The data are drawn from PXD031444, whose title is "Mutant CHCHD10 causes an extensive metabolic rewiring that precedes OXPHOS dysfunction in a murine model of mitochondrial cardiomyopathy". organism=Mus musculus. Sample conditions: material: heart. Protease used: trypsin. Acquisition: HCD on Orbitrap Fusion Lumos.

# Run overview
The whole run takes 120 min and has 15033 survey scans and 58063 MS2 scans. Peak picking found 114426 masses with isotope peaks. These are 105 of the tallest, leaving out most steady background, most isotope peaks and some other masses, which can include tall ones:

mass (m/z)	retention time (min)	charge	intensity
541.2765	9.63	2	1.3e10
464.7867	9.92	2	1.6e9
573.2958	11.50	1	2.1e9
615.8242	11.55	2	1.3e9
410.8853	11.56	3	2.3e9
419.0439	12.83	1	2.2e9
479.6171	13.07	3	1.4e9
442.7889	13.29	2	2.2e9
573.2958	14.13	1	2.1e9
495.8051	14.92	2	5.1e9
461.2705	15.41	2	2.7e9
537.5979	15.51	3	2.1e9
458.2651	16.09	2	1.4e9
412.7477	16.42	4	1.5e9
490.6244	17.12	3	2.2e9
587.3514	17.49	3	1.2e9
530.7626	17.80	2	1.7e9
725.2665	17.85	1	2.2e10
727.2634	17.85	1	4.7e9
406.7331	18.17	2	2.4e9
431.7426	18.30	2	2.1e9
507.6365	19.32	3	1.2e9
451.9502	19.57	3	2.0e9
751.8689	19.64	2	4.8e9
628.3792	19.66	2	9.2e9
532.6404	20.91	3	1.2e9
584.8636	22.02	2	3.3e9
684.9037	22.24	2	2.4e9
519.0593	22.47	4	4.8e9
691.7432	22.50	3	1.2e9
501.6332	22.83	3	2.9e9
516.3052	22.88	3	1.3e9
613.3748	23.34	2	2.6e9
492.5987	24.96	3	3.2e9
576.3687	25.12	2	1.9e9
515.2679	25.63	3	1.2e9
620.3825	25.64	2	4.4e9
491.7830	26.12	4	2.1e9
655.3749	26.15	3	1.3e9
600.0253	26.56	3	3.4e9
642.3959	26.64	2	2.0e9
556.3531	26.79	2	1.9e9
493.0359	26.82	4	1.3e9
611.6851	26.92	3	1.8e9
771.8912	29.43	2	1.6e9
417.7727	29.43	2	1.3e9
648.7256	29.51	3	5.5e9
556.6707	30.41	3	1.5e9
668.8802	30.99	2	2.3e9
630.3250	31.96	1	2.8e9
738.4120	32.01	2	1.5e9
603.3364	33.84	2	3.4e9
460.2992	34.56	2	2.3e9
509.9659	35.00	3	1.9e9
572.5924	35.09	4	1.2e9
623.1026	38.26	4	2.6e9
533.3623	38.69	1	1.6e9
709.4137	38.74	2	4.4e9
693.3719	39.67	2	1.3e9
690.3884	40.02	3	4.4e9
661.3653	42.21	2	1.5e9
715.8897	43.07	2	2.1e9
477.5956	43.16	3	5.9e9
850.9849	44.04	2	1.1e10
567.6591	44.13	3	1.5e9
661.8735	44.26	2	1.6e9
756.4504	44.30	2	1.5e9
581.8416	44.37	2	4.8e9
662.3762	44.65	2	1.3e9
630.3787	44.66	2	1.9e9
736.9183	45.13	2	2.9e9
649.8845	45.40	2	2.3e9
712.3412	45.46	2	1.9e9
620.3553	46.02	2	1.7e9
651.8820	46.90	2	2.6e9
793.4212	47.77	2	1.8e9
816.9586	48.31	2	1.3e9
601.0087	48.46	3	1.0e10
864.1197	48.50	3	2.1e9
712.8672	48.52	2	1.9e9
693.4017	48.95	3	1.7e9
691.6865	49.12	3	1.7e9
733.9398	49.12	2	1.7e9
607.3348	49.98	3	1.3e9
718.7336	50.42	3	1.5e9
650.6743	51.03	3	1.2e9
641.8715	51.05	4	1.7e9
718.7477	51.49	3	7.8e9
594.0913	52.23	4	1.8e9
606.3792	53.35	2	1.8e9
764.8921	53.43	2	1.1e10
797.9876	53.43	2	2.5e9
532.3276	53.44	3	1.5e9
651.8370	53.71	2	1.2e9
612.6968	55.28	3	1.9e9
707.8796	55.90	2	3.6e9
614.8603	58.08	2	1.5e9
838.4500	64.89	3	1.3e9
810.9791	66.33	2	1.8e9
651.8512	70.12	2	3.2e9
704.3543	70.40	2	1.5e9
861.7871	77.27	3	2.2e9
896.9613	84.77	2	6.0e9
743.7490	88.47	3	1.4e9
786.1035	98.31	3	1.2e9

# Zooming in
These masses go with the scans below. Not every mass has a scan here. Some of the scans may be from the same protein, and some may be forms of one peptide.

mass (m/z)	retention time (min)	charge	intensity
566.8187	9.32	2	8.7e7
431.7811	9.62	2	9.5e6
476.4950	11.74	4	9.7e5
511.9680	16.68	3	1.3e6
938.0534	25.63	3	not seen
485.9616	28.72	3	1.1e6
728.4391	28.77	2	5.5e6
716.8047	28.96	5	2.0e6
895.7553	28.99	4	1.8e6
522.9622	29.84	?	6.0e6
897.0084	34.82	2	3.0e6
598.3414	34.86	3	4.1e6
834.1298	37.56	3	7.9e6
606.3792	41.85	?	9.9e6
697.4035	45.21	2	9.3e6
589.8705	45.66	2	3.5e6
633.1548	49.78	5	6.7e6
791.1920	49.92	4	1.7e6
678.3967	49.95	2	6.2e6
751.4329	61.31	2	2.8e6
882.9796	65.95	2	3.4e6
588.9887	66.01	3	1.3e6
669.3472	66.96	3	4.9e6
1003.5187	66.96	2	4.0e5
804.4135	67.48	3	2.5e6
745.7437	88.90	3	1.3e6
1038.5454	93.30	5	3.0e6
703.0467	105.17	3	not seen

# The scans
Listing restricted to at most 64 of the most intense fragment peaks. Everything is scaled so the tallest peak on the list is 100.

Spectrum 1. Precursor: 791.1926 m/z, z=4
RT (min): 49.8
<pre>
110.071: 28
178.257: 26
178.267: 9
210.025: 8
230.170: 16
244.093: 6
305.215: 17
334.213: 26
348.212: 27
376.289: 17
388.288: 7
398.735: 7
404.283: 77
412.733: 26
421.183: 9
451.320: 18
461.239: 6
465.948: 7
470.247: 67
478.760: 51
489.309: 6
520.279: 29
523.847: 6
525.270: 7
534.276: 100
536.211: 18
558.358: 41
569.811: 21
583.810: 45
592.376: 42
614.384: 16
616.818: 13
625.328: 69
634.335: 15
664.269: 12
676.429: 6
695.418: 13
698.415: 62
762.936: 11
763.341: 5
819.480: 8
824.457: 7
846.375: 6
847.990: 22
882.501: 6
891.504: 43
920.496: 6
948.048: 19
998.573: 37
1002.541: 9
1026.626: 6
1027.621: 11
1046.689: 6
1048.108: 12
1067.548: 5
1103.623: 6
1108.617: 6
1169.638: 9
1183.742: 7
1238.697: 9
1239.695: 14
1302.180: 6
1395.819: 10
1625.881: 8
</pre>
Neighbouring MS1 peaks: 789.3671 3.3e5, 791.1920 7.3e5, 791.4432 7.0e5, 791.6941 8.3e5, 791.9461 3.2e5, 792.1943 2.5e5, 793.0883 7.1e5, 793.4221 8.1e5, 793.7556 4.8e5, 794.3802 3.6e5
Annotation: 451.320 y1+ | 614.384 y2+ | 1046.689 y3+ | 523.847 y3++ | 1183.742 y4+ | 592.376 y4++ | 1395.819 y6+ | 698.415 y6++ | 465.948 y6+++ | 762.936 y7++ | 819.480 y8++ | 847.990 y9++ | 891.504 y10++ | 948.048 y11++ | 998.573 y12++ | 1048.108 y13++ | 404.283 b1+ | 558.358 b3+ | 695.418 b4+ | 348.212 b4++ | 824.457 b5+ | 412.733 b5++ | 470.247 b6++ | 1067.548 b7+ | 534.276 b7++ | 583.810 b8++ | 634.335 b9++ | 882.501 y10-H2O++ | 1103.623 y14-NH3++ | 461.239 b6-H2O++ | 525.270 b7-H2O++ | 625.328 b9-H2O++ | 376.289 a1+ | 244.093 internal DQ | 421.183 internal PGHE | 536.211 internal PGHED | 664.269 internal PGHEDQ | 110.071 H immonium | 305.215 intact tag
Proposed peptide: (tmtpro)-VPGHEDQVTISGLEPDHK(tmtpro)YK(tmtpro)
Chance of being right: 0.99

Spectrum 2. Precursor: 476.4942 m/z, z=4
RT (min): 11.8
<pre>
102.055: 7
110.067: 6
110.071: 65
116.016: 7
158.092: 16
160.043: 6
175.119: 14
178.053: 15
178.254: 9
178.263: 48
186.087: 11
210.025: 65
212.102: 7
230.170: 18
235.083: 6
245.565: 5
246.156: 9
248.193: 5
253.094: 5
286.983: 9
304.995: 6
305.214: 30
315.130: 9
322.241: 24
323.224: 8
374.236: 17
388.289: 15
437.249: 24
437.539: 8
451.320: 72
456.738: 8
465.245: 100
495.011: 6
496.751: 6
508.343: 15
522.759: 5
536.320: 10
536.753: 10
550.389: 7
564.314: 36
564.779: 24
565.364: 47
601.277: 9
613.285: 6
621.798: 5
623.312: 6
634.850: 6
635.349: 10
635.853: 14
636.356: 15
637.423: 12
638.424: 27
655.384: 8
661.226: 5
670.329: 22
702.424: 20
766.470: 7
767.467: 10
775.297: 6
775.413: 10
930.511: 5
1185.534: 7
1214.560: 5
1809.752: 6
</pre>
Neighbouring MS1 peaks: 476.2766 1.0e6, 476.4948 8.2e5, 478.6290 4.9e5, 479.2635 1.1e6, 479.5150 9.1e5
Annotation: 451.320 y1+ | 508.343 y2+ | 565.364 y3+ | 702.424 y4+ | 564.779 y7++ | 621.798 y8++ | 670.329 y9++ | 465.245 b1+ | 564.314 b2+ | 775.413 b4+ | 456.738 b5++ | 536.753 b6++ | 601.277 b7++ | 613.285 y8-NH3++ | 437.249 a1+ | 536.320 a2+ | 212.102 internal PN | 775.297 internal PNHC(cam)EH | 102.055 E immonium | 110.071 H immonium | 305.214 intact tag
Proposed peptide: (tmtpro)-C(cam)VPNHC(cam)EHGGK(tmtpro)
Chance of being right: 0.99

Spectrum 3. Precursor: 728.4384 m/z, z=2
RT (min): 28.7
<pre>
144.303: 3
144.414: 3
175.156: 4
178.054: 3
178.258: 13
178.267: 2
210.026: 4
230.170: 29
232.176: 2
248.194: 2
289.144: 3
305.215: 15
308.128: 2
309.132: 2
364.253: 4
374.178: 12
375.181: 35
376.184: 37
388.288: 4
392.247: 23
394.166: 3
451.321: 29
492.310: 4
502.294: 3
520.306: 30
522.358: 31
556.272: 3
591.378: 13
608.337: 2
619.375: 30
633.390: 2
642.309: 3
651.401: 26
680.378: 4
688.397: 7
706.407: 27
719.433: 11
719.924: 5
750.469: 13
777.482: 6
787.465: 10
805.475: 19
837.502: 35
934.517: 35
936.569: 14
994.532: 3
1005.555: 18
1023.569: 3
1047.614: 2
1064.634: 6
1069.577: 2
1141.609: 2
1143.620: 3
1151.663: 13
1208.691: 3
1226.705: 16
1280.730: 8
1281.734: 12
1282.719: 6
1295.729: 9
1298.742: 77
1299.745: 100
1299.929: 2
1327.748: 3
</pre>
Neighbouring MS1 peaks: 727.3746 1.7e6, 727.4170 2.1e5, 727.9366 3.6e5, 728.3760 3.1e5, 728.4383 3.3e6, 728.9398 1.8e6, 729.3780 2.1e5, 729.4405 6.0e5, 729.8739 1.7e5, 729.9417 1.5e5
Annotation: 451.321 y1+ | 522.358 y2+ | 651.401 y3+ | 750.469 y4+ | 837.502 y5+ | 936.569 y6+ | 1064.634 y7+ | 392.247 b1+ | 520.306 b2+ | 619.375 b3+ | 706.407 b4+ | 805.475 b5+ | 934.517 b6+ | 1005.555 b7+ | 633.390 y3-H2O+ | 502.294 b2-H2O+ | 688.397 b4-H2O+ | 787.465 b5-H2O+ | 364.253 a1+ | 492.310 a2+ | 591.378 a3+ | 777.482 a5+ | 719.433 precursor-H2O++ | 719.924 precursor-NH3++ | 305.215 intact tag
Proposed peptide: (tmtpro)-SQVSVEAK(tmtpro)
Chance of being right: 0.99

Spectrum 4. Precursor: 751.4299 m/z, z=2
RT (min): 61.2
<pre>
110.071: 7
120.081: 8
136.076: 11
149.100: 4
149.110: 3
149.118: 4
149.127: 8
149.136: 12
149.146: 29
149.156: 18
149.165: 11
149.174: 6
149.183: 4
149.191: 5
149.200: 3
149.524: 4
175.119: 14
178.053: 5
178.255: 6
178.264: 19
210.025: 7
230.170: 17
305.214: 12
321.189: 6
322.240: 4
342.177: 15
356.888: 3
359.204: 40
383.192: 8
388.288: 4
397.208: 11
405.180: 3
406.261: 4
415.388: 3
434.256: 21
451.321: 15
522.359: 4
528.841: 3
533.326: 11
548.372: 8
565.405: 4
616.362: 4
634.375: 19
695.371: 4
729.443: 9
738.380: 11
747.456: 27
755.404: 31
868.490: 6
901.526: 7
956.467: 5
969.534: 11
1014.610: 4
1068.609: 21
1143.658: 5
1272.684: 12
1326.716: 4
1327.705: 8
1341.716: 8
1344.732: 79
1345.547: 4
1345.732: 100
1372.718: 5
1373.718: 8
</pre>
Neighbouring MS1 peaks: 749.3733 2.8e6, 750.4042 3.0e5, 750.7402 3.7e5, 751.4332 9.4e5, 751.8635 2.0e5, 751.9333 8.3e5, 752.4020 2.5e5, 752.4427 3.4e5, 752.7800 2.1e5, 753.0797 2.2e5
Annotation: 175.119 y1+ | 359.204 y3+ | 755.404 y7+ | 868.490 y8+ | 969.534 y9+ | 1068.609 y10+ | 434.256 b1+ | 533.326 b2+ | 634.375 b3+ | 747.456 b4+ | 901.526 b6+ | 1014.610 b7+ | 1143.658 b8+ | 342.177 y3-NH3+ | 738.380 y7-NH3+ | 616.362 b3-H2O+ | 729.443 b4-H2O+ | 406.261 a1+ | 397.208 internal PGLE | 305.214 intact tag
Proposed peptide: (tmtpro)-EVTIPGLEPSR
Chance of being right: 0.99

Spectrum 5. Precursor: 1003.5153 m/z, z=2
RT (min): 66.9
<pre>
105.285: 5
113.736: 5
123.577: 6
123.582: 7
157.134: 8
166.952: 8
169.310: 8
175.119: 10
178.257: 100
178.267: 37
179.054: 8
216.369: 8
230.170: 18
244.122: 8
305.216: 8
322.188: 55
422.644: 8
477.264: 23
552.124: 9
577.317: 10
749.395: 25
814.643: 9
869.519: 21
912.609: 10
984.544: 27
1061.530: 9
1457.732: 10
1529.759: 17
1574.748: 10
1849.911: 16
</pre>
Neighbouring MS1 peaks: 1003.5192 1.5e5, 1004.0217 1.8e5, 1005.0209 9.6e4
Annotation: 175.119 y1+ | 322.188 y2+ | 869.519 y4+ | 984.544 y5+ | 1529.759 y9+ | 477.264 b2+ | 1061.530 internal PWDDK(tmtpro)D | 305.216 intact tag
Proposed peptide: (tmtpro)-GDFPWDDK(tmtpro)DFR
Chance of being right: 0.99

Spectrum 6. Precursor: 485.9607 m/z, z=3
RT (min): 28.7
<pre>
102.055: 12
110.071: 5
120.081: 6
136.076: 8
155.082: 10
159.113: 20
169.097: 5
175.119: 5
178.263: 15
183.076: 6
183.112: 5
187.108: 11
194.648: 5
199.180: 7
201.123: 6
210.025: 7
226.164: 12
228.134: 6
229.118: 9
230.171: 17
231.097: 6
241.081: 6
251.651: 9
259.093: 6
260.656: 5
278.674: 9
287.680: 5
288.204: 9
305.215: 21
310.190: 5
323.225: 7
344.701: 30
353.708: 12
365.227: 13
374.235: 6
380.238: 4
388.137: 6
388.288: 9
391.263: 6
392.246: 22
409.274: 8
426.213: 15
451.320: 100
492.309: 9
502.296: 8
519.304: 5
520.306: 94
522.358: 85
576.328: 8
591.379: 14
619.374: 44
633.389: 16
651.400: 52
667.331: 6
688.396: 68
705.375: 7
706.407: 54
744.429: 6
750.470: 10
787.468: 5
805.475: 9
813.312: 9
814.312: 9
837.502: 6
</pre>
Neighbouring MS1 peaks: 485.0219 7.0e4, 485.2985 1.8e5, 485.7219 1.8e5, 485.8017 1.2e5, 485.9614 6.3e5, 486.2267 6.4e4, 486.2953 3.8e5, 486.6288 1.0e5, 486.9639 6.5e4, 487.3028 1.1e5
The same neutral mass as scan 3, at another charge and at about the same time. Shared peaks include that scan's b3+, b4+, b5+, y1+, y2+, y3+, y4+ and y5+.
Annotation: 451.320 y1+ | 226.164 y1++ | 522.358 y2+ | 651.400 y3+ | 750.470 y4+ | 837.502 y5+ | 392.246 b1+ | 520.306 b2+ | 619.374 b3+ | 706.407 b4+ | 805.475 b5+ | 633.389 y3-H2O+ | 502.296 b2-H2O+ | 688.396 b4-H2O+ | 787.468 b5-H2O+ | 492.309 a2+ | 591.379 a3+ | 159.113 internal VS-CO | 169.097 internal VS-H2O | 187.108 internal VS | 201.123 internal VE-CO | 228.134 internal QV | 229.118 internal VE | 102.055 E immonium | 305.215 intact tag
Proposed peptide: (tmtpro)-SQVSVEAK(tmtpro)
Chance of being right: 0.99

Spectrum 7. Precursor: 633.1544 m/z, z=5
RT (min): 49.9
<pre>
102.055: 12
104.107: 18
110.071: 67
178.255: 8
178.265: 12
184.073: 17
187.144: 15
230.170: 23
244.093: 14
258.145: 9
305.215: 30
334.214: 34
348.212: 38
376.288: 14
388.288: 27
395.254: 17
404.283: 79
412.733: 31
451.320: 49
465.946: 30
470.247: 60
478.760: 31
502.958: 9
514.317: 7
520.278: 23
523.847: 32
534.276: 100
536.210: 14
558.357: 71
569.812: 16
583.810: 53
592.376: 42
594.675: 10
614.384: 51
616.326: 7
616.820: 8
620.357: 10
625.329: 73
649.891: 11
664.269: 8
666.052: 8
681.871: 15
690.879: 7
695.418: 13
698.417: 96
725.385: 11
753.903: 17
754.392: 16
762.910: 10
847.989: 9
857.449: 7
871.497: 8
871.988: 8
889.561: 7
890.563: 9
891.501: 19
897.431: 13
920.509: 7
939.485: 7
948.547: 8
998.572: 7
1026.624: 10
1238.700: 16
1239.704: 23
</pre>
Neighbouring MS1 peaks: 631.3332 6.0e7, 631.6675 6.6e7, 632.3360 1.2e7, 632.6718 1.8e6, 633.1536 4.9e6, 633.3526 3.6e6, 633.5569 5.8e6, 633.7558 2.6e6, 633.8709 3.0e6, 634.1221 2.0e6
The same neutral mass as scan 1, at another charge and at about the same time. Recurring here: scan 1's y2+, y3++, y4++, y6++, y6+++, y9++, y10++ and y12++.
Annotation: 451.320 y1+ | 614.384 y2+ | 523.847 y3++ | 592.376 y4++ | 395.254 y4+++ | 649.891 y5++ | 698.417 y6++ | 465.946 y6+++ | 847.989 y9++ | 891.501 y10++ | 594.675 y10+++ | 998.572 y12++ | 666.052 y12+++ | 404.283 b1+ | 558.357 b3+ | 695.418 b4+ | 348.212 b4++ | 412.733 b5++ | 939.485 b6+ | 470.247 b6++ | 534.276 b7++ | 583.810 b8++ | 690.879 b10++ | 762.910 b12++ | 625.329 b9-H2O++ | 681.871 b10-H2O++ | 725.385 b11-H2O++ | 753.903 b12-H2O++ | 754.392 b12-NH3++ | 376.288 a1+ | 244.093 internal DQ | 258.145 internal ISG | 536.210 internal PGHED | 664.269 internal PGHEDQ | 102.055 E immonium | 110.071 H immonium | 305.215 intact tag
Proposed peptide: (tmtpro)-VPGHEDQVTISGLEPDHK(tmtpro)YK(tmtpro)
Chance of being right: 0.99

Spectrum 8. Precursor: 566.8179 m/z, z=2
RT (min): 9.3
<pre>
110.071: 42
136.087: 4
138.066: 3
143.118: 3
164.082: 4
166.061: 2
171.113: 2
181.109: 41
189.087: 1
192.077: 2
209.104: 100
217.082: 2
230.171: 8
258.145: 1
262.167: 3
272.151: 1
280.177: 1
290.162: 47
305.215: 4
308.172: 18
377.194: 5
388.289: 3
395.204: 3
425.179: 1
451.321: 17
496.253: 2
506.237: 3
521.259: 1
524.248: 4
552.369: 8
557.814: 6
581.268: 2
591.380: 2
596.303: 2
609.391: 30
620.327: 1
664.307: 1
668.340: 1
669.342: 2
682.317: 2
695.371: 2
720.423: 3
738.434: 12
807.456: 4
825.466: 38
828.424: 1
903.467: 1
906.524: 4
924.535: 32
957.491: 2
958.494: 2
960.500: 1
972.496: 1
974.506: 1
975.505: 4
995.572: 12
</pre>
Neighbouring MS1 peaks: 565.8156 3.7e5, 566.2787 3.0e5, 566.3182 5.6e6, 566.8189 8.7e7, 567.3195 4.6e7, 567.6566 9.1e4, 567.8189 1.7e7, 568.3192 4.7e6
Annotation: 451.321 y1+ | 552.369 y2+ | 609.391 y3+ | 738.434 y4+ | 825.466 y5+ | 924.535 y6+ | 995.572 y7+ | 209.104 b2+ | 308.172 b3+ | 395.204 b4+ | 524.248 b5+ | 581.268 b6+ | 682.317 b7+ | 591.380 y3-H2O+ | 720.423 y4-H2O+ | 807.456 y5-H2O+ | 906.524 y6-H2O+ | 290.162 b3-H2O+ | 377.194 b4-H2O+ | 506.237 b5-H2O+ | 664.307 b7-H2O+ | 181.109 a2+ | 280.177 a3+ | 496.253 a5+ | 557.814 precursor-H2O++ | 143.118 internal AV-CO | 171.113 internal AV | 189.087 internal SE-CO | 217.082 internal SE | 258.145 internal AVS | 110.071 H immonium | 305.215 intact tag
Proposed peptide: HAVSEGTK(tmtpro)
Chance of being right: 0.99

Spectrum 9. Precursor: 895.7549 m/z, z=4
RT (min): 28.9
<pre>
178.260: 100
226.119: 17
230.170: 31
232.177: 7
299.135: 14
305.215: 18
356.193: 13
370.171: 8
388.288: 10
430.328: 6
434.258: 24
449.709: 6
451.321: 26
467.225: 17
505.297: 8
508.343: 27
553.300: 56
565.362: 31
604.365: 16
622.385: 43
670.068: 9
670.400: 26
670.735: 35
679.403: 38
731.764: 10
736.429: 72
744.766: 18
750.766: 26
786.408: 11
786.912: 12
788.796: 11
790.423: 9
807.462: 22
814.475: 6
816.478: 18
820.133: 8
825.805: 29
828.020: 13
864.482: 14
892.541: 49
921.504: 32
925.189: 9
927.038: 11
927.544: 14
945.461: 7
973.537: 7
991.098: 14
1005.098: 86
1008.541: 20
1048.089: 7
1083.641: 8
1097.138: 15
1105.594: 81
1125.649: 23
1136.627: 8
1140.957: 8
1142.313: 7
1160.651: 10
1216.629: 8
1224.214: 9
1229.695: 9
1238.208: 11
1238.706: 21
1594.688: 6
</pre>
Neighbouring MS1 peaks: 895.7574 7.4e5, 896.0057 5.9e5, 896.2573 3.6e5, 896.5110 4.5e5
Annotation: 451.321 y1+ | 508.343 y2+ | 565.362 y3+ | 622.385 y4+ | 679.403 y5+ | 736.429 y6+ | 807.462 y7+ | 864.482 y8+ | 921.504 y9+ | 1008.541 y10+ | 1105.594 y11+ | 553.300 y11++ | 786.408 y16++ | 434.258 b1+ | 505.297 b2+ | 604.365 b3+ | 790.423 b5+ | 828.020 b7++ | 892.541 b8++ | 1005.098 b10++ | 670.400 b10+++ | 1097.138 b12++ | 731.764 b12+++ | 1125.649 b13++ | 750.766 b13+++ | 1238.208 b15++ | 825.805 b15+++ | 925.189 b19+++ | 1216.629 y12-NH3+ | 1229.695 b15-NH3++ | 226.119 internal PQ | 299.135 internal PSGG | 370.171 internal QPSG | 467.225 internal PQPSG | 305.215 intact tag | 670.735 b10+++ isotope | 786.912 y16++ isotope | 1238.706 b15++ isotope
Proposed peptide: (tmtpro)-EAVGEK(tmtpro)K(tmtpro)EPQPSGPQPSGGAGGGGGK(tmtpro)
Chance of being right: 0.99

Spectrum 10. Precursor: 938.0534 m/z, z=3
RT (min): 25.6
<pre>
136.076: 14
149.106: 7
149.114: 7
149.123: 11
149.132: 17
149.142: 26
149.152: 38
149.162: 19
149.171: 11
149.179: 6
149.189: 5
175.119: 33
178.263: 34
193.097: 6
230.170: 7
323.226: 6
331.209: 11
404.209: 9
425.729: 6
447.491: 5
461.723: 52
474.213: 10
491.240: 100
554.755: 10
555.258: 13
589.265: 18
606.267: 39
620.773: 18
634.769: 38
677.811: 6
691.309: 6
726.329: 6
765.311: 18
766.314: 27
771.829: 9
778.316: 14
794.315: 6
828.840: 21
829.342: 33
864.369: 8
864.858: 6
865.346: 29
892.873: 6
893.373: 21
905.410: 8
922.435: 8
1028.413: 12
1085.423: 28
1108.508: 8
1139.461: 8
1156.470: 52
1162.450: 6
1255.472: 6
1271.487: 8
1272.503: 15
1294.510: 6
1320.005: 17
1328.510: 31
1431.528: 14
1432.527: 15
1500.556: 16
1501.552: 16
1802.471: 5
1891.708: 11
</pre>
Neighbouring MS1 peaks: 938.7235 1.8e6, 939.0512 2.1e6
Annotation: 175.119 y1+ | 331.209 y3+ | 491.240 y4+ | 606.267 y5+ | 778.316 y7+ | 865.346 y8+ | 1028.413 y9+ | 1085.423 y10+ | 1156.470 y11+ | 1271.487 y12+ | 1431.528 y13+ | 404.209 b4++ | 922.435 b5+ | 461.723 b5++ | 1108.508 b7+ | 554.755 b7++ | 634.769 b8++ | 691.309 b9++ | 828.840 b11++ | 864.369 b12++ | 892.873 b13++ | 474.213 y4-NH3+ | 905.410 b5-NH3+ | 136.076 Y immonium | 555.258 b7++ isotope | 829.342 b11++ isotope | 1432.527 y13+ isotope
Proposed peptide: (tmtpro)-GRC(cam)EDGEC(cam)IC(cam)DAGYSGDDC(cam)GVR
Chance of being right: 0.99

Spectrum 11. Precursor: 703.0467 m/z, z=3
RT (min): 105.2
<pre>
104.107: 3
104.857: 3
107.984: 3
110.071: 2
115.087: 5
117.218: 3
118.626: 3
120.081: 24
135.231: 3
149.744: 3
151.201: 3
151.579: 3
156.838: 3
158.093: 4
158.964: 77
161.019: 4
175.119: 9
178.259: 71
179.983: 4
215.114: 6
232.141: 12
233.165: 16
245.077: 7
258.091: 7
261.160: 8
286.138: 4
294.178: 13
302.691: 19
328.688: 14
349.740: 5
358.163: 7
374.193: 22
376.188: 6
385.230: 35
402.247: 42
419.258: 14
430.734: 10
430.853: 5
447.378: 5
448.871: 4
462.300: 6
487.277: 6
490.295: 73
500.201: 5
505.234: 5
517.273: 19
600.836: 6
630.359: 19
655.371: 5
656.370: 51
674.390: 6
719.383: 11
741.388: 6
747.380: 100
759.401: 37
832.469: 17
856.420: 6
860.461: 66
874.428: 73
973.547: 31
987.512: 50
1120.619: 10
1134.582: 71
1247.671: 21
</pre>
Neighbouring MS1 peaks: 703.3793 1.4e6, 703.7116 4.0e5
Annotation: 175.119 y1+ | 232.141 y2+ | 402.247 y4+ | 517.273 y5+ | 630.359 y6+ | 759.401 y7+ | 874.428 y8+ | 987.512 y9+ | 1134.582 y10+ | 1247.671 y11+ | 419.258 b1+ | 490.295 b2+ | 747.380 b4+ | 860.461 b5+ | 973.547 b6+ | 1120.619 b7+ | 158.093 y1-NH3+ | 215.114 y2-NH3+ | 741.388 y7-H2O+ | 856.420 y8-H2O+ | 462.300 a2+ | 719.383 a4+ | 832.469 a5+ | 233.165 internal LF-CO | 245.077 internal DE | 258.091 internal PC(cam) | 261.160 internal LF | 286.138 internal DAV | 358.163 internal IDE | 376.188 internal FID | 505.234 internal FIDE | 120.081 F immonium
Proposed peptide: (tmtpro)-NAPC(cam)ILFIDEIDAVGR
Chance of being right: 0.99

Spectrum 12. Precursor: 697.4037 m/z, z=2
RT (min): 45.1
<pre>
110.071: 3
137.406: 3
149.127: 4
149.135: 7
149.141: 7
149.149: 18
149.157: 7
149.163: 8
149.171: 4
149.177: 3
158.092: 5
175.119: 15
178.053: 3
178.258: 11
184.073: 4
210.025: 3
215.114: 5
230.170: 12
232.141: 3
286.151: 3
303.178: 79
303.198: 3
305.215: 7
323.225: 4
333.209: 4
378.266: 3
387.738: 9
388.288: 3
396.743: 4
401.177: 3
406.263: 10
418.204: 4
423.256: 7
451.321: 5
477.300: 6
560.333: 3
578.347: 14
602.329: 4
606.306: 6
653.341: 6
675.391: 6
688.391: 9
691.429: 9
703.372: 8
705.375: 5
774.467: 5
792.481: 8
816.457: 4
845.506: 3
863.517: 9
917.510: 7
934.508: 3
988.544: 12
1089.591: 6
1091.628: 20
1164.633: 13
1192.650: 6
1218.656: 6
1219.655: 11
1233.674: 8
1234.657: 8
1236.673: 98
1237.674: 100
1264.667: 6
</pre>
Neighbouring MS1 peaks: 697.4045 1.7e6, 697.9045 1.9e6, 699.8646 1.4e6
Annotation: 175.119 y1+ | 232.141 y2+ | 303.178 y3+ | 418.204 y4+ | 602.329 y6+ | 703.372 y7+ | 816.457 y8+ | 917.510 y9+ | 988.544 y10+ | 406.263 b1+ | 477.300 b2+ | 578.347 b3+ | 691.429 b4+ | 792.481 b5+ | 863.517 b6+ | 1091.628 b8+ | 158.092 y1-NH3+ | 215.114 y2-NH3+ | 286.151 y3-NH3+ | 401.177 y4-NH3+ | 560.333 b3-H2O+ | 774.467 b5-H2O+ | 845.506 b6-H2O+ | 378.266 a1+ | 688.391 precursor-H2O++ | 305.215 intact tag
Proposed peptide: (tmtpro)-TATITALDAGR
Chance of being right: 0.99

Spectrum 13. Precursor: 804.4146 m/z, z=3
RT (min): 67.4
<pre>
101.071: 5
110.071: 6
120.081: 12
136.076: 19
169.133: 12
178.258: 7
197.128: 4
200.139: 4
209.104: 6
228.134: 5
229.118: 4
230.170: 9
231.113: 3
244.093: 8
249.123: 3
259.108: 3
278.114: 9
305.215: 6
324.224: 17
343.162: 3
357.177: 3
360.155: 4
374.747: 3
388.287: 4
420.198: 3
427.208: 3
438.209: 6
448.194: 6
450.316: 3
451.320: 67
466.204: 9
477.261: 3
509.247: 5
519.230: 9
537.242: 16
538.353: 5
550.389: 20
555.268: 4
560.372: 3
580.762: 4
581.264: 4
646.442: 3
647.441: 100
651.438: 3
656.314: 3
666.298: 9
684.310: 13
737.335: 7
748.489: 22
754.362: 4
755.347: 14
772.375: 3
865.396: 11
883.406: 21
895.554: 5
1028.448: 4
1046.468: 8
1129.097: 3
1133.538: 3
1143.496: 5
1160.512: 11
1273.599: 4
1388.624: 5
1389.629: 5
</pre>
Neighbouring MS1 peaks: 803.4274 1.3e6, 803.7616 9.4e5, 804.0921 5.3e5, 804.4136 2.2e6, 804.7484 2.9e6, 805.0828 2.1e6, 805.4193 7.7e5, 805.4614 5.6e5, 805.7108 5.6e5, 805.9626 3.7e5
Annotation: 451.320 y1+ | 550.389 y2+ | 647.441 y3+ | 324.224 y3++ | 748.489 y4+ | 374.747 y4++ | 895.554 y5+ | 466.204 b5+ | 537.242 b6+ | 684.310 b7+ | 755.347 b8+ | 883.406 b9+ | 1046.468 b10+ | 1160.512 b11+ | 580.762 b11++ | 1273.599 b12+ | 1388.624 b13+ | 448.194 b5-H2O+ | 519.230 b6-H2O+ | 666.298 b7-H2O+ | 737.335 b8-H2O+ | 865.396 b9-H2O+ | 438.209 a5+ | 509.247 a6+ | 656.314 a7+ | 169.133 internal PV-CO | 197.128 internal PV | 200.139 internal NL-CO | 209.104 internal AH | 228.134 internal NL | 229.118 internal LD | 231.113 internal FT-H2O | 244.093 internal DQ | 249.123 internal FT | 278.114 internal YN | 343.162 internal NLD | 357.177 internal LDQ | 427.208 internal AHAF | 101.071 Q immonium | 110.071 H immonium | 120.081 F immonium | 136.076 Y immonium | 305.215 intact tag | 581.264 b11++ isotope | 1389.629 b13+ isotope
Proposed peptide: EGAAHAFAQYNLDQFTPVK(tmtpro)
Chance of being right: 0.99

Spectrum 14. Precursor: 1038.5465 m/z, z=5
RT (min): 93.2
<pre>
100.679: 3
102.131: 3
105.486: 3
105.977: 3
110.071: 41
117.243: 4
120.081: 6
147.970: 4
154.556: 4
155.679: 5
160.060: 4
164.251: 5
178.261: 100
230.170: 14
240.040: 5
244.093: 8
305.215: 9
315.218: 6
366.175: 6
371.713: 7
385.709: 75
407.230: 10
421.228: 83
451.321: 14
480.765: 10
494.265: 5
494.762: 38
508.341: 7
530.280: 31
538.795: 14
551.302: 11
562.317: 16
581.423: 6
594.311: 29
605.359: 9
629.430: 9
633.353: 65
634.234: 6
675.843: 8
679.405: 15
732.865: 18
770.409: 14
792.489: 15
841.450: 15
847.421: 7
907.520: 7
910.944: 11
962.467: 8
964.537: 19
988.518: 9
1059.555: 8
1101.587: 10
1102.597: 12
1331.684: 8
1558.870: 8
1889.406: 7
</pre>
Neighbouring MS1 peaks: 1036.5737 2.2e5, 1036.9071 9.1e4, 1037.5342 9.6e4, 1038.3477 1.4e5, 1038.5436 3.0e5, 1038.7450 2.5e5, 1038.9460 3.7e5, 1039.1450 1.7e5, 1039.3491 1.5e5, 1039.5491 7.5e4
Annotation: 451.321 y1+ | 508.341 y2+ | 679.405 y4+ | 792.489 y5+ | 907.520 y6+ | 964.537 y7+ | 551.302 y8++ | 1331.684 y10+ | 562.317 b3+ | 633.353 b4+ | 770.409 b5+ | 385.709 b5++ | 841.450 b6+ | 421.228 b6++ | 988.518 b7+ | 494.762 b7++ | 1059.555 b8+ | 530.280 b8++ | 594.311 b9++ | 675.843 b10++ | 732.865 b11++ | 910.944 b14++ | 605.359 y3-NH3+ | 244.093 internal DQ | 629.430 internal PVK(tmtpro) | 110.071 H immonium | 120.081 F immonium | 305.215 intact tag
Proposed peptide: (tmtpro)-EGAAHAFAQYNLDQFTPVK(tmtpro)IEGYEDQVLITEHGDLGNGK(tmtpro) picked at isotope +1
Chance of being right: 0.90

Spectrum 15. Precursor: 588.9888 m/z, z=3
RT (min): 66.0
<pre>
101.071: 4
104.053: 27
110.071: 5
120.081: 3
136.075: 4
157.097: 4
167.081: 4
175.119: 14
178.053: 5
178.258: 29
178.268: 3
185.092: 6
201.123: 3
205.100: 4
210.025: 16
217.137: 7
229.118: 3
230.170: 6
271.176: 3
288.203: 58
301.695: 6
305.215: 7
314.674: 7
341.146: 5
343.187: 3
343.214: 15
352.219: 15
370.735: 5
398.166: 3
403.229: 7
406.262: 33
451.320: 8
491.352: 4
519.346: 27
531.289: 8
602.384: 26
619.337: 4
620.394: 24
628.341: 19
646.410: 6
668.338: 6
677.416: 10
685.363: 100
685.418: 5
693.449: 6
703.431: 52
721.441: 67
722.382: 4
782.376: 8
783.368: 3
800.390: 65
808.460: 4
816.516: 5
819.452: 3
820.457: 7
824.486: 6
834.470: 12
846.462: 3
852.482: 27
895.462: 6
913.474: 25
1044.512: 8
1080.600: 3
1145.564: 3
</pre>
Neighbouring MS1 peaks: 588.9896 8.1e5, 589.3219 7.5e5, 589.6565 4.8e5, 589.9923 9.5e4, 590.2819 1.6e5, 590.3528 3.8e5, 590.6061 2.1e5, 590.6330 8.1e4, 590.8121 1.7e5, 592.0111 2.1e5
Annotation: 175.119 y1+ | 288.203 y2+ | 403.229 y3+ | 531.289 y4+ | 628.341 y5+ | 314.674 y5++ | 685.363 y6+ | 343.187 y6++ | 800.390 y7+ | 913.474 y8+ | 1044.512 y9+ | 1145.564 y10+ | 406.262 b1+ | 519.346 b2+ | 620.394 b3+ | 721.441 b4+ | 852.482 b5+ | 1080.600 b7+ | 271.176 y2-NH3+ | 668.338 y6-NH3+ | 782.376 y7-H2O+ | 783.368 y7-NH3+ | 895.462 y8-H2O+ | 602.384 b3-H2O+ | 703.431 b4-H2O+ | 834.470 b5-H2O+ | 491.352 a2+ | 693.449 a4+ | 824.486 a5+ | 201.123 internal ID-CO | 229.118 internal ID | 341.146 internal PQD | 398.166 internal DGPQ | 101.071 Q immonium | 104.053 M immonium | 305.215 intact tag
Proposed peptide: (tmtpro)-TITTMIDGPQDLR
Chance of being right: 0.99

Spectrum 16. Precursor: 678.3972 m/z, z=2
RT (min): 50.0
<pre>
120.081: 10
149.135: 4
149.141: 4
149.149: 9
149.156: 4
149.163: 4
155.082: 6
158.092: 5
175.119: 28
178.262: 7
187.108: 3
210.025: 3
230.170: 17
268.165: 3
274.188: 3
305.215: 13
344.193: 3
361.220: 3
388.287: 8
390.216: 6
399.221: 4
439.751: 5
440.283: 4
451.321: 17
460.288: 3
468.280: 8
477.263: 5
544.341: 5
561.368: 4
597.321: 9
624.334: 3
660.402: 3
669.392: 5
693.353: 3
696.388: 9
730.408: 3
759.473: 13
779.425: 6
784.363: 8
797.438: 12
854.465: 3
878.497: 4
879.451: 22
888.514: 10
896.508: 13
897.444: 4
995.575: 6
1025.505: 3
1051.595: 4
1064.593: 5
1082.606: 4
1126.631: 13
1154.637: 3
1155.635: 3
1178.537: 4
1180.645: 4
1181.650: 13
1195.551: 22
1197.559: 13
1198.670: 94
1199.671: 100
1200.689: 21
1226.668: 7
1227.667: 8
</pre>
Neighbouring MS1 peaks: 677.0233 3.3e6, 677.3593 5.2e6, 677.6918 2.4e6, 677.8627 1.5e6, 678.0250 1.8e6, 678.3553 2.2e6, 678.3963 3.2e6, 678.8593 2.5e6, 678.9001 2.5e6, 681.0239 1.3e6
Annotation: 175.119 y1+ | 274.188 y2+ | 361.220 y3+ | 460.288 y4+ | 660.402 y6+ | 759.473 y7+ | 888.514 y8+ | 468.280 b1+ | 597.321 b2+ | 696.388 b3+ | 797.438 b4+ | 896.508 b5+ | 995.575 b6+ | 1082.606 b7+ | 158.092 y1-NH3+ | 344.193 y3-NH3+ | 779.425 b4-H2O+ | 878.497 b5-H2O+ | 1064.593 b7-H2O+ | 440.283 a1+ | 669.392 precursor-H2O++ | 305.215 intact tag
Proposed peptide: (tmtpro)-YEVTVVSVR
Chance of being right: 0.99
Further peaks fit a co-eluting peptide: (tmtpro)-GDFC(cam)IQVGR, charge 2, m/z 678.36; its peaks: 477.263 b2+ | 624.334 b3+ | 784.363 b4+ | 879.451 y7+ | 897.444 b5+ | 1025.505 b6+

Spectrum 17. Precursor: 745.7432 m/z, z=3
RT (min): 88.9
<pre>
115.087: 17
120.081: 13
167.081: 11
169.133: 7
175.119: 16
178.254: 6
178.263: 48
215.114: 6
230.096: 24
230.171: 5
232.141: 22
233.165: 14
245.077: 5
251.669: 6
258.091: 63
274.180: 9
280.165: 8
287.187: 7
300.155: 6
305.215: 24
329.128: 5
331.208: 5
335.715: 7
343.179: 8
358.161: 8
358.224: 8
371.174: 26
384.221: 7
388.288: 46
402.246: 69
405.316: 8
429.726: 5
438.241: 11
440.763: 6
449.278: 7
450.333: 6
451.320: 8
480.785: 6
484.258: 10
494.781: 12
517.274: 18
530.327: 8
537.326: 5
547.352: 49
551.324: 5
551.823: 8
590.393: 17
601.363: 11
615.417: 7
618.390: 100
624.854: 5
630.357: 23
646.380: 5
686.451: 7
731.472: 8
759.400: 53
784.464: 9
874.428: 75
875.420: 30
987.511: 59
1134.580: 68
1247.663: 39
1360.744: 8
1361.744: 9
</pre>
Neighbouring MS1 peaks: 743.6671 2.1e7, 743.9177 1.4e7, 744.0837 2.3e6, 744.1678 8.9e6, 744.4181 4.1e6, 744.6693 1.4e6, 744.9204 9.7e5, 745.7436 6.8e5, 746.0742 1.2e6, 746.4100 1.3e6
Relative to scan 11, the neutral mass is about 128.09 Da heavier. Shared peaks include scan 11's y4+, y5+, y6+, y7+, y8+, y9+, y10+ and y11+. Shifted by that mass: that scan's b1+ to 547.352 (b2+ here), b2+ to 618.390 (b3+ here).
Annotation: 175.119 y1+ | 232.141 y2+ | 331.208 y3+ | 402.246 y4+ | 517.274 y5+ | 630.357 y6+ | 759.400 y7+ | 874.428 y8+ | 987.511 y9+ | 1134.580 y10+ | 1247.663 y11+ | 1360.744 y12+ | 547.352 b2+ | 274.180 b2++ | 618.390 b3+ | 358.224 b4++ | 438.241 b5++ | 494.781 b6++ | 551.324 b7++ | 624.854 b8++ | 215.114 y2-NH3+ | 530.327 b2-NH3+ | 601.363 b3-NH3+ | 429.726 b5-NH3++ | 405.316 a1+ | 590.393 a3+ | 230.096 internal PC(cam)-CO | 245.077 internal DE | 258.091 internal PC(cam) | 300.155 internal IDA | 329.128 internal APC(cam) | 358.161 internal IDE | 371.174 internal PC(cam)I | 484.258 internal PC(cam)IL | 120.081 F immonium | 305.215 intact tag | 1361.744 y12+ isotope
Proposed peptide: (tmtpro)-KNAPC(cam)ILFIDEIDAVGR
Chance of being right: 0.70
Alternative assignments: K(tmtpro)NAPC(cam)ILFIDEIDAVGR (0.25)

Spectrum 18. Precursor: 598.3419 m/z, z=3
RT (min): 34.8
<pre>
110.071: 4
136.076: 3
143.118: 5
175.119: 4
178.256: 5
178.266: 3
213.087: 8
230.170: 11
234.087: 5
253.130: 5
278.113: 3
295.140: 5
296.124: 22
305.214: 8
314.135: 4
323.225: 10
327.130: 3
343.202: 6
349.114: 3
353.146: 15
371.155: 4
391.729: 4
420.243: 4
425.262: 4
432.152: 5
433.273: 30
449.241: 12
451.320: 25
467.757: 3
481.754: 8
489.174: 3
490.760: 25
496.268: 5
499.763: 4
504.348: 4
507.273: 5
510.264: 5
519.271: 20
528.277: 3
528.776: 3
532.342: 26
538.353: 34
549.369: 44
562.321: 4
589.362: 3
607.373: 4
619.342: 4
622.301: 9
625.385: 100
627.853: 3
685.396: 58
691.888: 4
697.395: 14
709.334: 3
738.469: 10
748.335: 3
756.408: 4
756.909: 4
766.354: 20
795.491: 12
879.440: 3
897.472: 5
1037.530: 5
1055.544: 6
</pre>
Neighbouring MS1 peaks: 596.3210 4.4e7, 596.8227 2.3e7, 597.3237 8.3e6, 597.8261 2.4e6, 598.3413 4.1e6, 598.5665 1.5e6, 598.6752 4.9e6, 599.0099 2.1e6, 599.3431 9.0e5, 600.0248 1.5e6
Annotation: 451.320 y1+ | 538.353 y2+ | 625.385 y3+ | 738.469 y4+ | 795.491 y5+ | 433.273 b1+ | 532.342 b2+ | 685.396 b3+ | 343.202 b3++ | 391.729 b4++ | 897.472 b5+ | 449.241 b5++ | 499.763 b6++ | 1055.544 b7+ | 528.277 b7++ | 607.373 y3-H2O+ | 490.760 b6-H2O++ | 1037.530 b7-H2O+ | 519.271 b7-H2O++ | 504.348 a2+ | 213.087 internal PD | 253.130 internal VH(ox) | 296.124 internal PDT-H2O | 314.135 internal PDT | 371.155 internal PDTG | 110.071 H immonium | 305.214 intact tag | 528.776 b7++ isotope
Proposed peptide: (tmtpro)-QVH(ox)PDTGISSK(tmtpro)
Chance of being right: 0.90

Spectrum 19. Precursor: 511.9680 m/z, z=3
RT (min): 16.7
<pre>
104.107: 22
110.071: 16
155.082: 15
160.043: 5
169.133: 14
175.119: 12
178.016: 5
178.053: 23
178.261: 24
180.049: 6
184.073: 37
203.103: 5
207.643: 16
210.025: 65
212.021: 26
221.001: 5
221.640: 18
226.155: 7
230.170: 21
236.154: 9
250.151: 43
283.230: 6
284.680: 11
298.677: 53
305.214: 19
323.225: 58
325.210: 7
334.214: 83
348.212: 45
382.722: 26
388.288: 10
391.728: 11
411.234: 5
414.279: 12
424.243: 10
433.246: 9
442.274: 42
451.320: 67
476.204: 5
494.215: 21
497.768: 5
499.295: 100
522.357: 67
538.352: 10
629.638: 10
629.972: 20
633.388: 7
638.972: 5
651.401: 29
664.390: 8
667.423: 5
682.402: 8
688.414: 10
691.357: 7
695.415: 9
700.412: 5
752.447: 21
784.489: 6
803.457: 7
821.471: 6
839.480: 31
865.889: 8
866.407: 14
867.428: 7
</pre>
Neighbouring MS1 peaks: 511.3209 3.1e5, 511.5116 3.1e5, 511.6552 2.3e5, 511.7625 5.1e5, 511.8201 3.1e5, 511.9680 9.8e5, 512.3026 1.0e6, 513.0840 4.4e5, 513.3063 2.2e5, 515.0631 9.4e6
Annotation: 451.320 y1+ | 522.357 y2+ | 651.401 y3+ | 752.447 y4+ | 839.480 y5+ | 442.274 b1+ | 221.640 b1++ | 499.295 b2+ | 250.151 b2++ | 298.677 b3++ | 695.415 b4+ | 348.212 b4++ | 391.728 b5++ | 633.388 y3-H2O+ | 821.471 y5-H2O+ | 411.234 y5-H2O++ | 382.722 b5-H2O++ | 433.246 b6-H2O++ | 497.768 b7-H2O++ | 414.279 a1+ | 667.423 a4+ | 155.082 internal GP | 110.071 H immonium | 305.214 intact tag
Proposed peptide: (tmtpro)-HGPVSTEAK(tmtpro)
Chance of being right: 0.99

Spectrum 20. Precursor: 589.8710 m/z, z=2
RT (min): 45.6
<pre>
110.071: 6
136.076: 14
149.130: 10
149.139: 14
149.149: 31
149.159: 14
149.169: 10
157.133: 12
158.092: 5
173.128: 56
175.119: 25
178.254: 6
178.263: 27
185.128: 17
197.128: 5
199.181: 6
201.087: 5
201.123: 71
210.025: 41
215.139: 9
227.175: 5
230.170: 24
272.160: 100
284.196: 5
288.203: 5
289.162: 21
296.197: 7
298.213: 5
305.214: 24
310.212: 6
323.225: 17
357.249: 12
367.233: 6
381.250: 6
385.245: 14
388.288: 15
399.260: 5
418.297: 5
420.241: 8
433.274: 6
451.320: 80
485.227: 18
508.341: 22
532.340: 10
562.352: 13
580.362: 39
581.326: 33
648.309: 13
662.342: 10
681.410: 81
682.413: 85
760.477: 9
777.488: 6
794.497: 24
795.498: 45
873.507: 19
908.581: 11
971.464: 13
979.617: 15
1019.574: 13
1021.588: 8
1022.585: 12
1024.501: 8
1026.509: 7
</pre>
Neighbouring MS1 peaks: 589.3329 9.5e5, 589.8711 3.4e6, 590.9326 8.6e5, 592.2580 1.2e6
Annotation: 451.320 y1+ | 580.362 y2+ | 681.410 y3+ | 794.497 y4+ | 201.123 b2+ | 272.160 b3+ | 385.245 b4+ | 562.352 y2-H2O+ | 367.233 b4-H2O+ | 173.128 a2+ | 357.249 a4+ | 284.196 internal VAL | 298.213 internal ALL | 399.260 internal ALLT | 305.214 intact tag
Proposed peptide: TVALLTEK(tmtpro)
Chance of being right: 0.99

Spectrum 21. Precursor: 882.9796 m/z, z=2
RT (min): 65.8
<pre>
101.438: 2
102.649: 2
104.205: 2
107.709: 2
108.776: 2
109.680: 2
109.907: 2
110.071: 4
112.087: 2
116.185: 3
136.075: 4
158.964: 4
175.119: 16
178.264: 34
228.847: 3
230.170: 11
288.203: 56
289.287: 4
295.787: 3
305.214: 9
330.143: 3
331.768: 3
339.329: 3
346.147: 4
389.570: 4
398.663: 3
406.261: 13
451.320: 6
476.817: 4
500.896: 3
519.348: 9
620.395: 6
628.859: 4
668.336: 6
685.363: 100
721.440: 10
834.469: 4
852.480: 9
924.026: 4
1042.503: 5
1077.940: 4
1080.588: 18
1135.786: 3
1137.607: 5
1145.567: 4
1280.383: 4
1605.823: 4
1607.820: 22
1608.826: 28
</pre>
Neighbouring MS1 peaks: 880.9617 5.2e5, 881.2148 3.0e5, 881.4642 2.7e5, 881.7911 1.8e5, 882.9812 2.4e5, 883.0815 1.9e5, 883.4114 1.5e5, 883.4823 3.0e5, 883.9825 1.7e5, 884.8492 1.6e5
The same neutral mass as scan 15, in a different charge state and at about the same time. Shared peaks include scan 15's b3+, b4+, b5+, b7+, y1+, y2+, y6+ and y10+.
Annotation: 175.119 y1+ | 288.203 y2+ | 685.363 y6+ | 1145.567 y10+ | 406.261 b1+ | 519.348 b2+ | 620.395 b3+ | 721.440 b4+ | 852.480 b5+ | 1080.588 b7+ | 1137.607 b8+ | 668.336 y6-NH3+ | 834.469 b5-H2O+ | 112.087 R-NH3 immonium | 305.214 intact tag
Proposed peptide: (tmtpro)-TITTMIDGPQDLR
Chance of being right: 0.99

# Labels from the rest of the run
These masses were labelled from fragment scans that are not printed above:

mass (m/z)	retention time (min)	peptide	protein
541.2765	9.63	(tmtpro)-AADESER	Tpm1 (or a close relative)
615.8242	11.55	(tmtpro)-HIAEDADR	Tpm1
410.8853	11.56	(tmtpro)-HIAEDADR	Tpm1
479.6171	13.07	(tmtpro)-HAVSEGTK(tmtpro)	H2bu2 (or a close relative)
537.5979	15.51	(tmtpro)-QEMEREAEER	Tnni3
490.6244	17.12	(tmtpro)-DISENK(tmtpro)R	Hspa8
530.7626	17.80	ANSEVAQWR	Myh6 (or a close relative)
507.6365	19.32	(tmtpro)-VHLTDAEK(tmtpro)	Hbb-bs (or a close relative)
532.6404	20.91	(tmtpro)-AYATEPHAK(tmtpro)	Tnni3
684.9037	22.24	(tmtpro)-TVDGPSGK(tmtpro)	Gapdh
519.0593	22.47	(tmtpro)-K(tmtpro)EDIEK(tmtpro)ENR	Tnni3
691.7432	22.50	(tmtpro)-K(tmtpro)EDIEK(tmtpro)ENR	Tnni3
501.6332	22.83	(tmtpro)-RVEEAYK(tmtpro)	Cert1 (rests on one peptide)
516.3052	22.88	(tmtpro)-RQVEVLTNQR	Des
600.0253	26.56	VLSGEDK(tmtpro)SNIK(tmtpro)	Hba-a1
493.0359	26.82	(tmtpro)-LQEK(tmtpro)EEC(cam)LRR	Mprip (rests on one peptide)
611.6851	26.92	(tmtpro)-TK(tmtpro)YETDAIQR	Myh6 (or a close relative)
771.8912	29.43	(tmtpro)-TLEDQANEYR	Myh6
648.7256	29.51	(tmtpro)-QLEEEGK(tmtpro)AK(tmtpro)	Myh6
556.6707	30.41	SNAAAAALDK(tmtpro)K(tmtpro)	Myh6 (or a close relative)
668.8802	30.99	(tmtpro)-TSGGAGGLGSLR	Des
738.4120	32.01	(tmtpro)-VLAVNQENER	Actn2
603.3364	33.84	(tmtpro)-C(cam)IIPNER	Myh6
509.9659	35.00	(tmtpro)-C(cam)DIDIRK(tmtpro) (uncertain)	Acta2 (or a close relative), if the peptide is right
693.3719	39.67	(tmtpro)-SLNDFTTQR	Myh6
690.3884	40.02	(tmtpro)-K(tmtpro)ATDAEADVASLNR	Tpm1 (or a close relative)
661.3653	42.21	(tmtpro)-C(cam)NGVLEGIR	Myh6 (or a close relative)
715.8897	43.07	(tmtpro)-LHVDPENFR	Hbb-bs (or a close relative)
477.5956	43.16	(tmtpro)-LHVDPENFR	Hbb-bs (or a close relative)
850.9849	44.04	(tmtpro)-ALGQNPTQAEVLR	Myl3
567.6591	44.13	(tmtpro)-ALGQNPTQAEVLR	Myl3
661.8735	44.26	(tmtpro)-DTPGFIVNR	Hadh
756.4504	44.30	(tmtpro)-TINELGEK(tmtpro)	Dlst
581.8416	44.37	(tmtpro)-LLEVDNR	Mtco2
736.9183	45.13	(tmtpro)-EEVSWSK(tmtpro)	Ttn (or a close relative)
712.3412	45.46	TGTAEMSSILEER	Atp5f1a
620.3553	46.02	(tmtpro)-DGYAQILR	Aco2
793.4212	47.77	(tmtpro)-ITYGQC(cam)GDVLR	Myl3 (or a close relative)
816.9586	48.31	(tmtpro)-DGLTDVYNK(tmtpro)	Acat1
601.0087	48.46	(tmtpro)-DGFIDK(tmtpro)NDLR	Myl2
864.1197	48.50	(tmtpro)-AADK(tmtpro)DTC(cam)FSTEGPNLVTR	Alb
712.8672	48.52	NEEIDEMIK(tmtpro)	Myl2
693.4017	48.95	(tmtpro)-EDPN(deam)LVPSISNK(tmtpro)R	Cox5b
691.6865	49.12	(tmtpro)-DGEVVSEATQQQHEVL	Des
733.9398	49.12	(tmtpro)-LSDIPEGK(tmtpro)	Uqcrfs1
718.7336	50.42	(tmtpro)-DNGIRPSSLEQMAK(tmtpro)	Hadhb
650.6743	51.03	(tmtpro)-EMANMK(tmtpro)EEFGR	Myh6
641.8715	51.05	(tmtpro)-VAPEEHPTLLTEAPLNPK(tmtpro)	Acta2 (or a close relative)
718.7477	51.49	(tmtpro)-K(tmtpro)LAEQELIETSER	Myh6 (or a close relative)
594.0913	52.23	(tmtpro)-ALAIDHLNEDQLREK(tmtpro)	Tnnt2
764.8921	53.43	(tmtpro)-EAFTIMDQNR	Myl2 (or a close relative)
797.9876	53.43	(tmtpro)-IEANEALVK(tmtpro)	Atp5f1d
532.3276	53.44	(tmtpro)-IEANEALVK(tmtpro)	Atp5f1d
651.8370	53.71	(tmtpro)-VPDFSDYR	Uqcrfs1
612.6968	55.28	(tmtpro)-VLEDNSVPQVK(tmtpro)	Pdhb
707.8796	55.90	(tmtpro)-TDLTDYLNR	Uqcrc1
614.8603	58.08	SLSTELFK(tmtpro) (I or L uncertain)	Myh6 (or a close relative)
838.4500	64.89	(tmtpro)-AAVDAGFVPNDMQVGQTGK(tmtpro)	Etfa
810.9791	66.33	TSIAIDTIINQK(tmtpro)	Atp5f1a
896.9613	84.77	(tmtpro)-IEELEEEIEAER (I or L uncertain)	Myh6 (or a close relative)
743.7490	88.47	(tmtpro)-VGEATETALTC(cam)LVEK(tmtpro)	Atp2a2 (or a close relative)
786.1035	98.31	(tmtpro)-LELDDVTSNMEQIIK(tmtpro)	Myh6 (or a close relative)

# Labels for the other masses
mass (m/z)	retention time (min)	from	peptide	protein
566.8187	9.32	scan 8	HAVSEGTK(tmtpro)	H2bu2 (or a close relative)
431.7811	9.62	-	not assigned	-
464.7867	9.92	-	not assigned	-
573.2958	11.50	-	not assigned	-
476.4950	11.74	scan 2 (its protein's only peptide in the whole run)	(tmtpro)-C(cam)VPNHC(cam)EHGGK(tmtpro)	Cntnap2 (rests on one peptide)
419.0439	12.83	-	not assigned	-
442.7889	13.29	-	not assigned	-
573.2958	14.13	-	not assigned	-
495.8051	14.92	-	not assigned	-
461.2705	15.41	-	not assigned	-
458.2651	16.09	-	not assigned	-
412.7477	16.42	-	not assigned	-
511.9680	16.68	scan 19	(tmtpro)-HGPVSTEAK(tmtpro)	Tnxb
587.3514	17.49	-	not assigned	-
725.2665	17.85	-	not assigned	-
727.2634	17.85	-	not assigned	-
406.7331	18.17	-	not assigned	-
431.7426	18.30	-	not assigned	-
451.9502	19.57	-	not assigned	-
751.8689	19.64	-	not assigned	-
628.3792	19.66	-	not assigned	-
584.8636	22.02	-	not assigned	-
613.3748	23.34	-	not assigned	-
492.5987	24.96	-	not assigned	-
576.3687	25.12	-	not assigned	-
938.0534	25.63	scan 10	(tmtpro)-GRC(cam)EDGEC(cam)IC(cam)DAGYSGDDC(cam)GVR	Tnxb
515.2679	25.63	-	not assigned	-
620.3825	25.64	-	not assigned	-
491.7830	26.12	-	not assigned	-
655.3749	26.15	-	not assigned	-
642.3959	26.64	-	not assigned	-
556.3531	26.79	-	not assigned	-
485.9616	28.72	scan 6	(tmtpro)-SQVSVEAK(tmtpro)	Tnxb
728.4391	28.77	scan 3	(tmtpro)-SQVSVEAK(tmtpro)	Tnxb
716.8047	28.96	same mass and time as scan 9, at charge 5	(tmtpro)-EAVGEK(tmtpro)K(tmtpro)EPQPSGPQPSGGAGGGGGK(tmtpro)	Afg3l2
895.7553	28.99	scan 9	(tmtpro)-EAVGEK(tmtpro)K(tmtpro)EPQPSGPQPSGGAGGGGGK(tmtpro)	Afg3l2
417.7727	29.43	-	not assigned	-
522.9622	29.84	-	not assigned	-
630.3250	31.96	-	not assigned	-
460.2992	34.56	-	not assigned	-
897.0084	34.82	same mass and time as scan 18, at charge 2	(tmtpro)-QVH(ox)PDTGISSK(tmtpro)	H2bu2 (or a close relative)
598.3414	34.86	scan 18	(tmtpro)-QVH(ox)PDTGISSK(tmtpro)	H2bu2 (or a close relative)
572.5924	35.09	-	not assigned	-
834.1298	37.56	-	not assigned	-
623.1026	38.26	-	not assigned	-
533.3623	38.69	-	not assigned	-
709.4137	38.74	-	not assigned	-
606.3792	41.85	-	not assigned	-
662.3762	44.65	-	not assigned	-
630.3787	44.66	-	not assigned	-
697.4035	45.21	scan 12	(tmtpro)-TATITALDAGR	Tnxb
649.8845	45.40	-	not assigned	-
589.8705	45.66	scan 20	TVALLTEK(tmtpro)	Afg3l2
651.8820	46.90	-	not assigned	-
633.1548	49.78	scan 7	(tmtpro)-VPGHEDQVTISGLEPDHK(tmtpro)YK(tmtpro)	Tnxb
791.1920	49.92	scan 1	(tmtpro)-VPGHEDQVTISGLEPDHK(tmtpro)YK(tmtpro)	Tnxb
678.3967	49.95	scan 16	(tmtpro)-YEVTVVSVR	Tnxb
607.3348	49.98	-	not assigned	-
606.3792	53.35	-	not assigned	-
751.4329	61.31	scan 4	(tmtpro)-EVTIPGLEPSR	Tnxb
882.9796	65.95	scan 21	(tmtpro)-TITTMIDGPQDLR	Tnxb
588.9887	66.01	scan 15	(tmtpro)-TITTMIDGPQDLR	Tnxb
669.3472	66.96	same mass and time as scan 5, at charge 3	(tmtpro)-GDFPWDDK(tmtpro)DFR	Afg3l2
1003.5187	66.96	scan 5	(tmtpro)-GDFPWDDK(tmtpro)DFR	Afg3l2
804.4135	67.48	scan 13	EGAAHAFAQYNLDQFTPVK(tmtpro)	Capza2
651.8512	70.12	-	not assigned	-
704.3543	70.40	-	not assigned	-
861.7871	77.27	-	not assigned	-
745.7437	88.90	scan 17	(tmtpro)-KNAPC(cam)ILFIDEIDAVGR (site uncertain)	Afg3l2
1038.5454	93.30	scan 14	(tmtpro)-EGAAHAFAQYNLDQFTPVK(tmtpro)IEGYEDQVLITEHGDLGNGK(tmtpro) picked at isotope +1	Capza2
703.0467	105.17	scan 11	(tmtpro)-NAPC(cam)ILFIDEIDAVGR	Afg3l2

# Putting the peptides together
- Scans 1, 3, 4, 6, 7, 10, 12, 15, 16, 19 and 21: 8 peptides of Tenascin XB (Tnxb, A0A5F8MPH8). These scans cover residues 368-389, 822-834, 1641-1660, 1952-1962, 1978-1985, 2048-2058, 3455-3463 and 3933-3941 of its 4356 residues.
- Scans 5, 9, 11, 17 and 20: 5 peptides of Mitochondrial inner membrane m-AAA protease component AFG3L2 (Afg3l2, Q8JZQ2). These scans cover residues 91-116, 133-143, 397-413 and 711-718 of its 802 residues.
- Scans 8 and 18: 2 peptides of H2B.U histone 2 (H2bu2, Q9D2U9). These scans cover residues 48-58 and 110-117 of its 126 residues. Each could also come from a close relative.
- Scans 13 and 14: 2 peptides of F-actin-capping protein subunit alpha-2 (Capza2, P47754). These scans cover residues 48-86 of its 286 residues.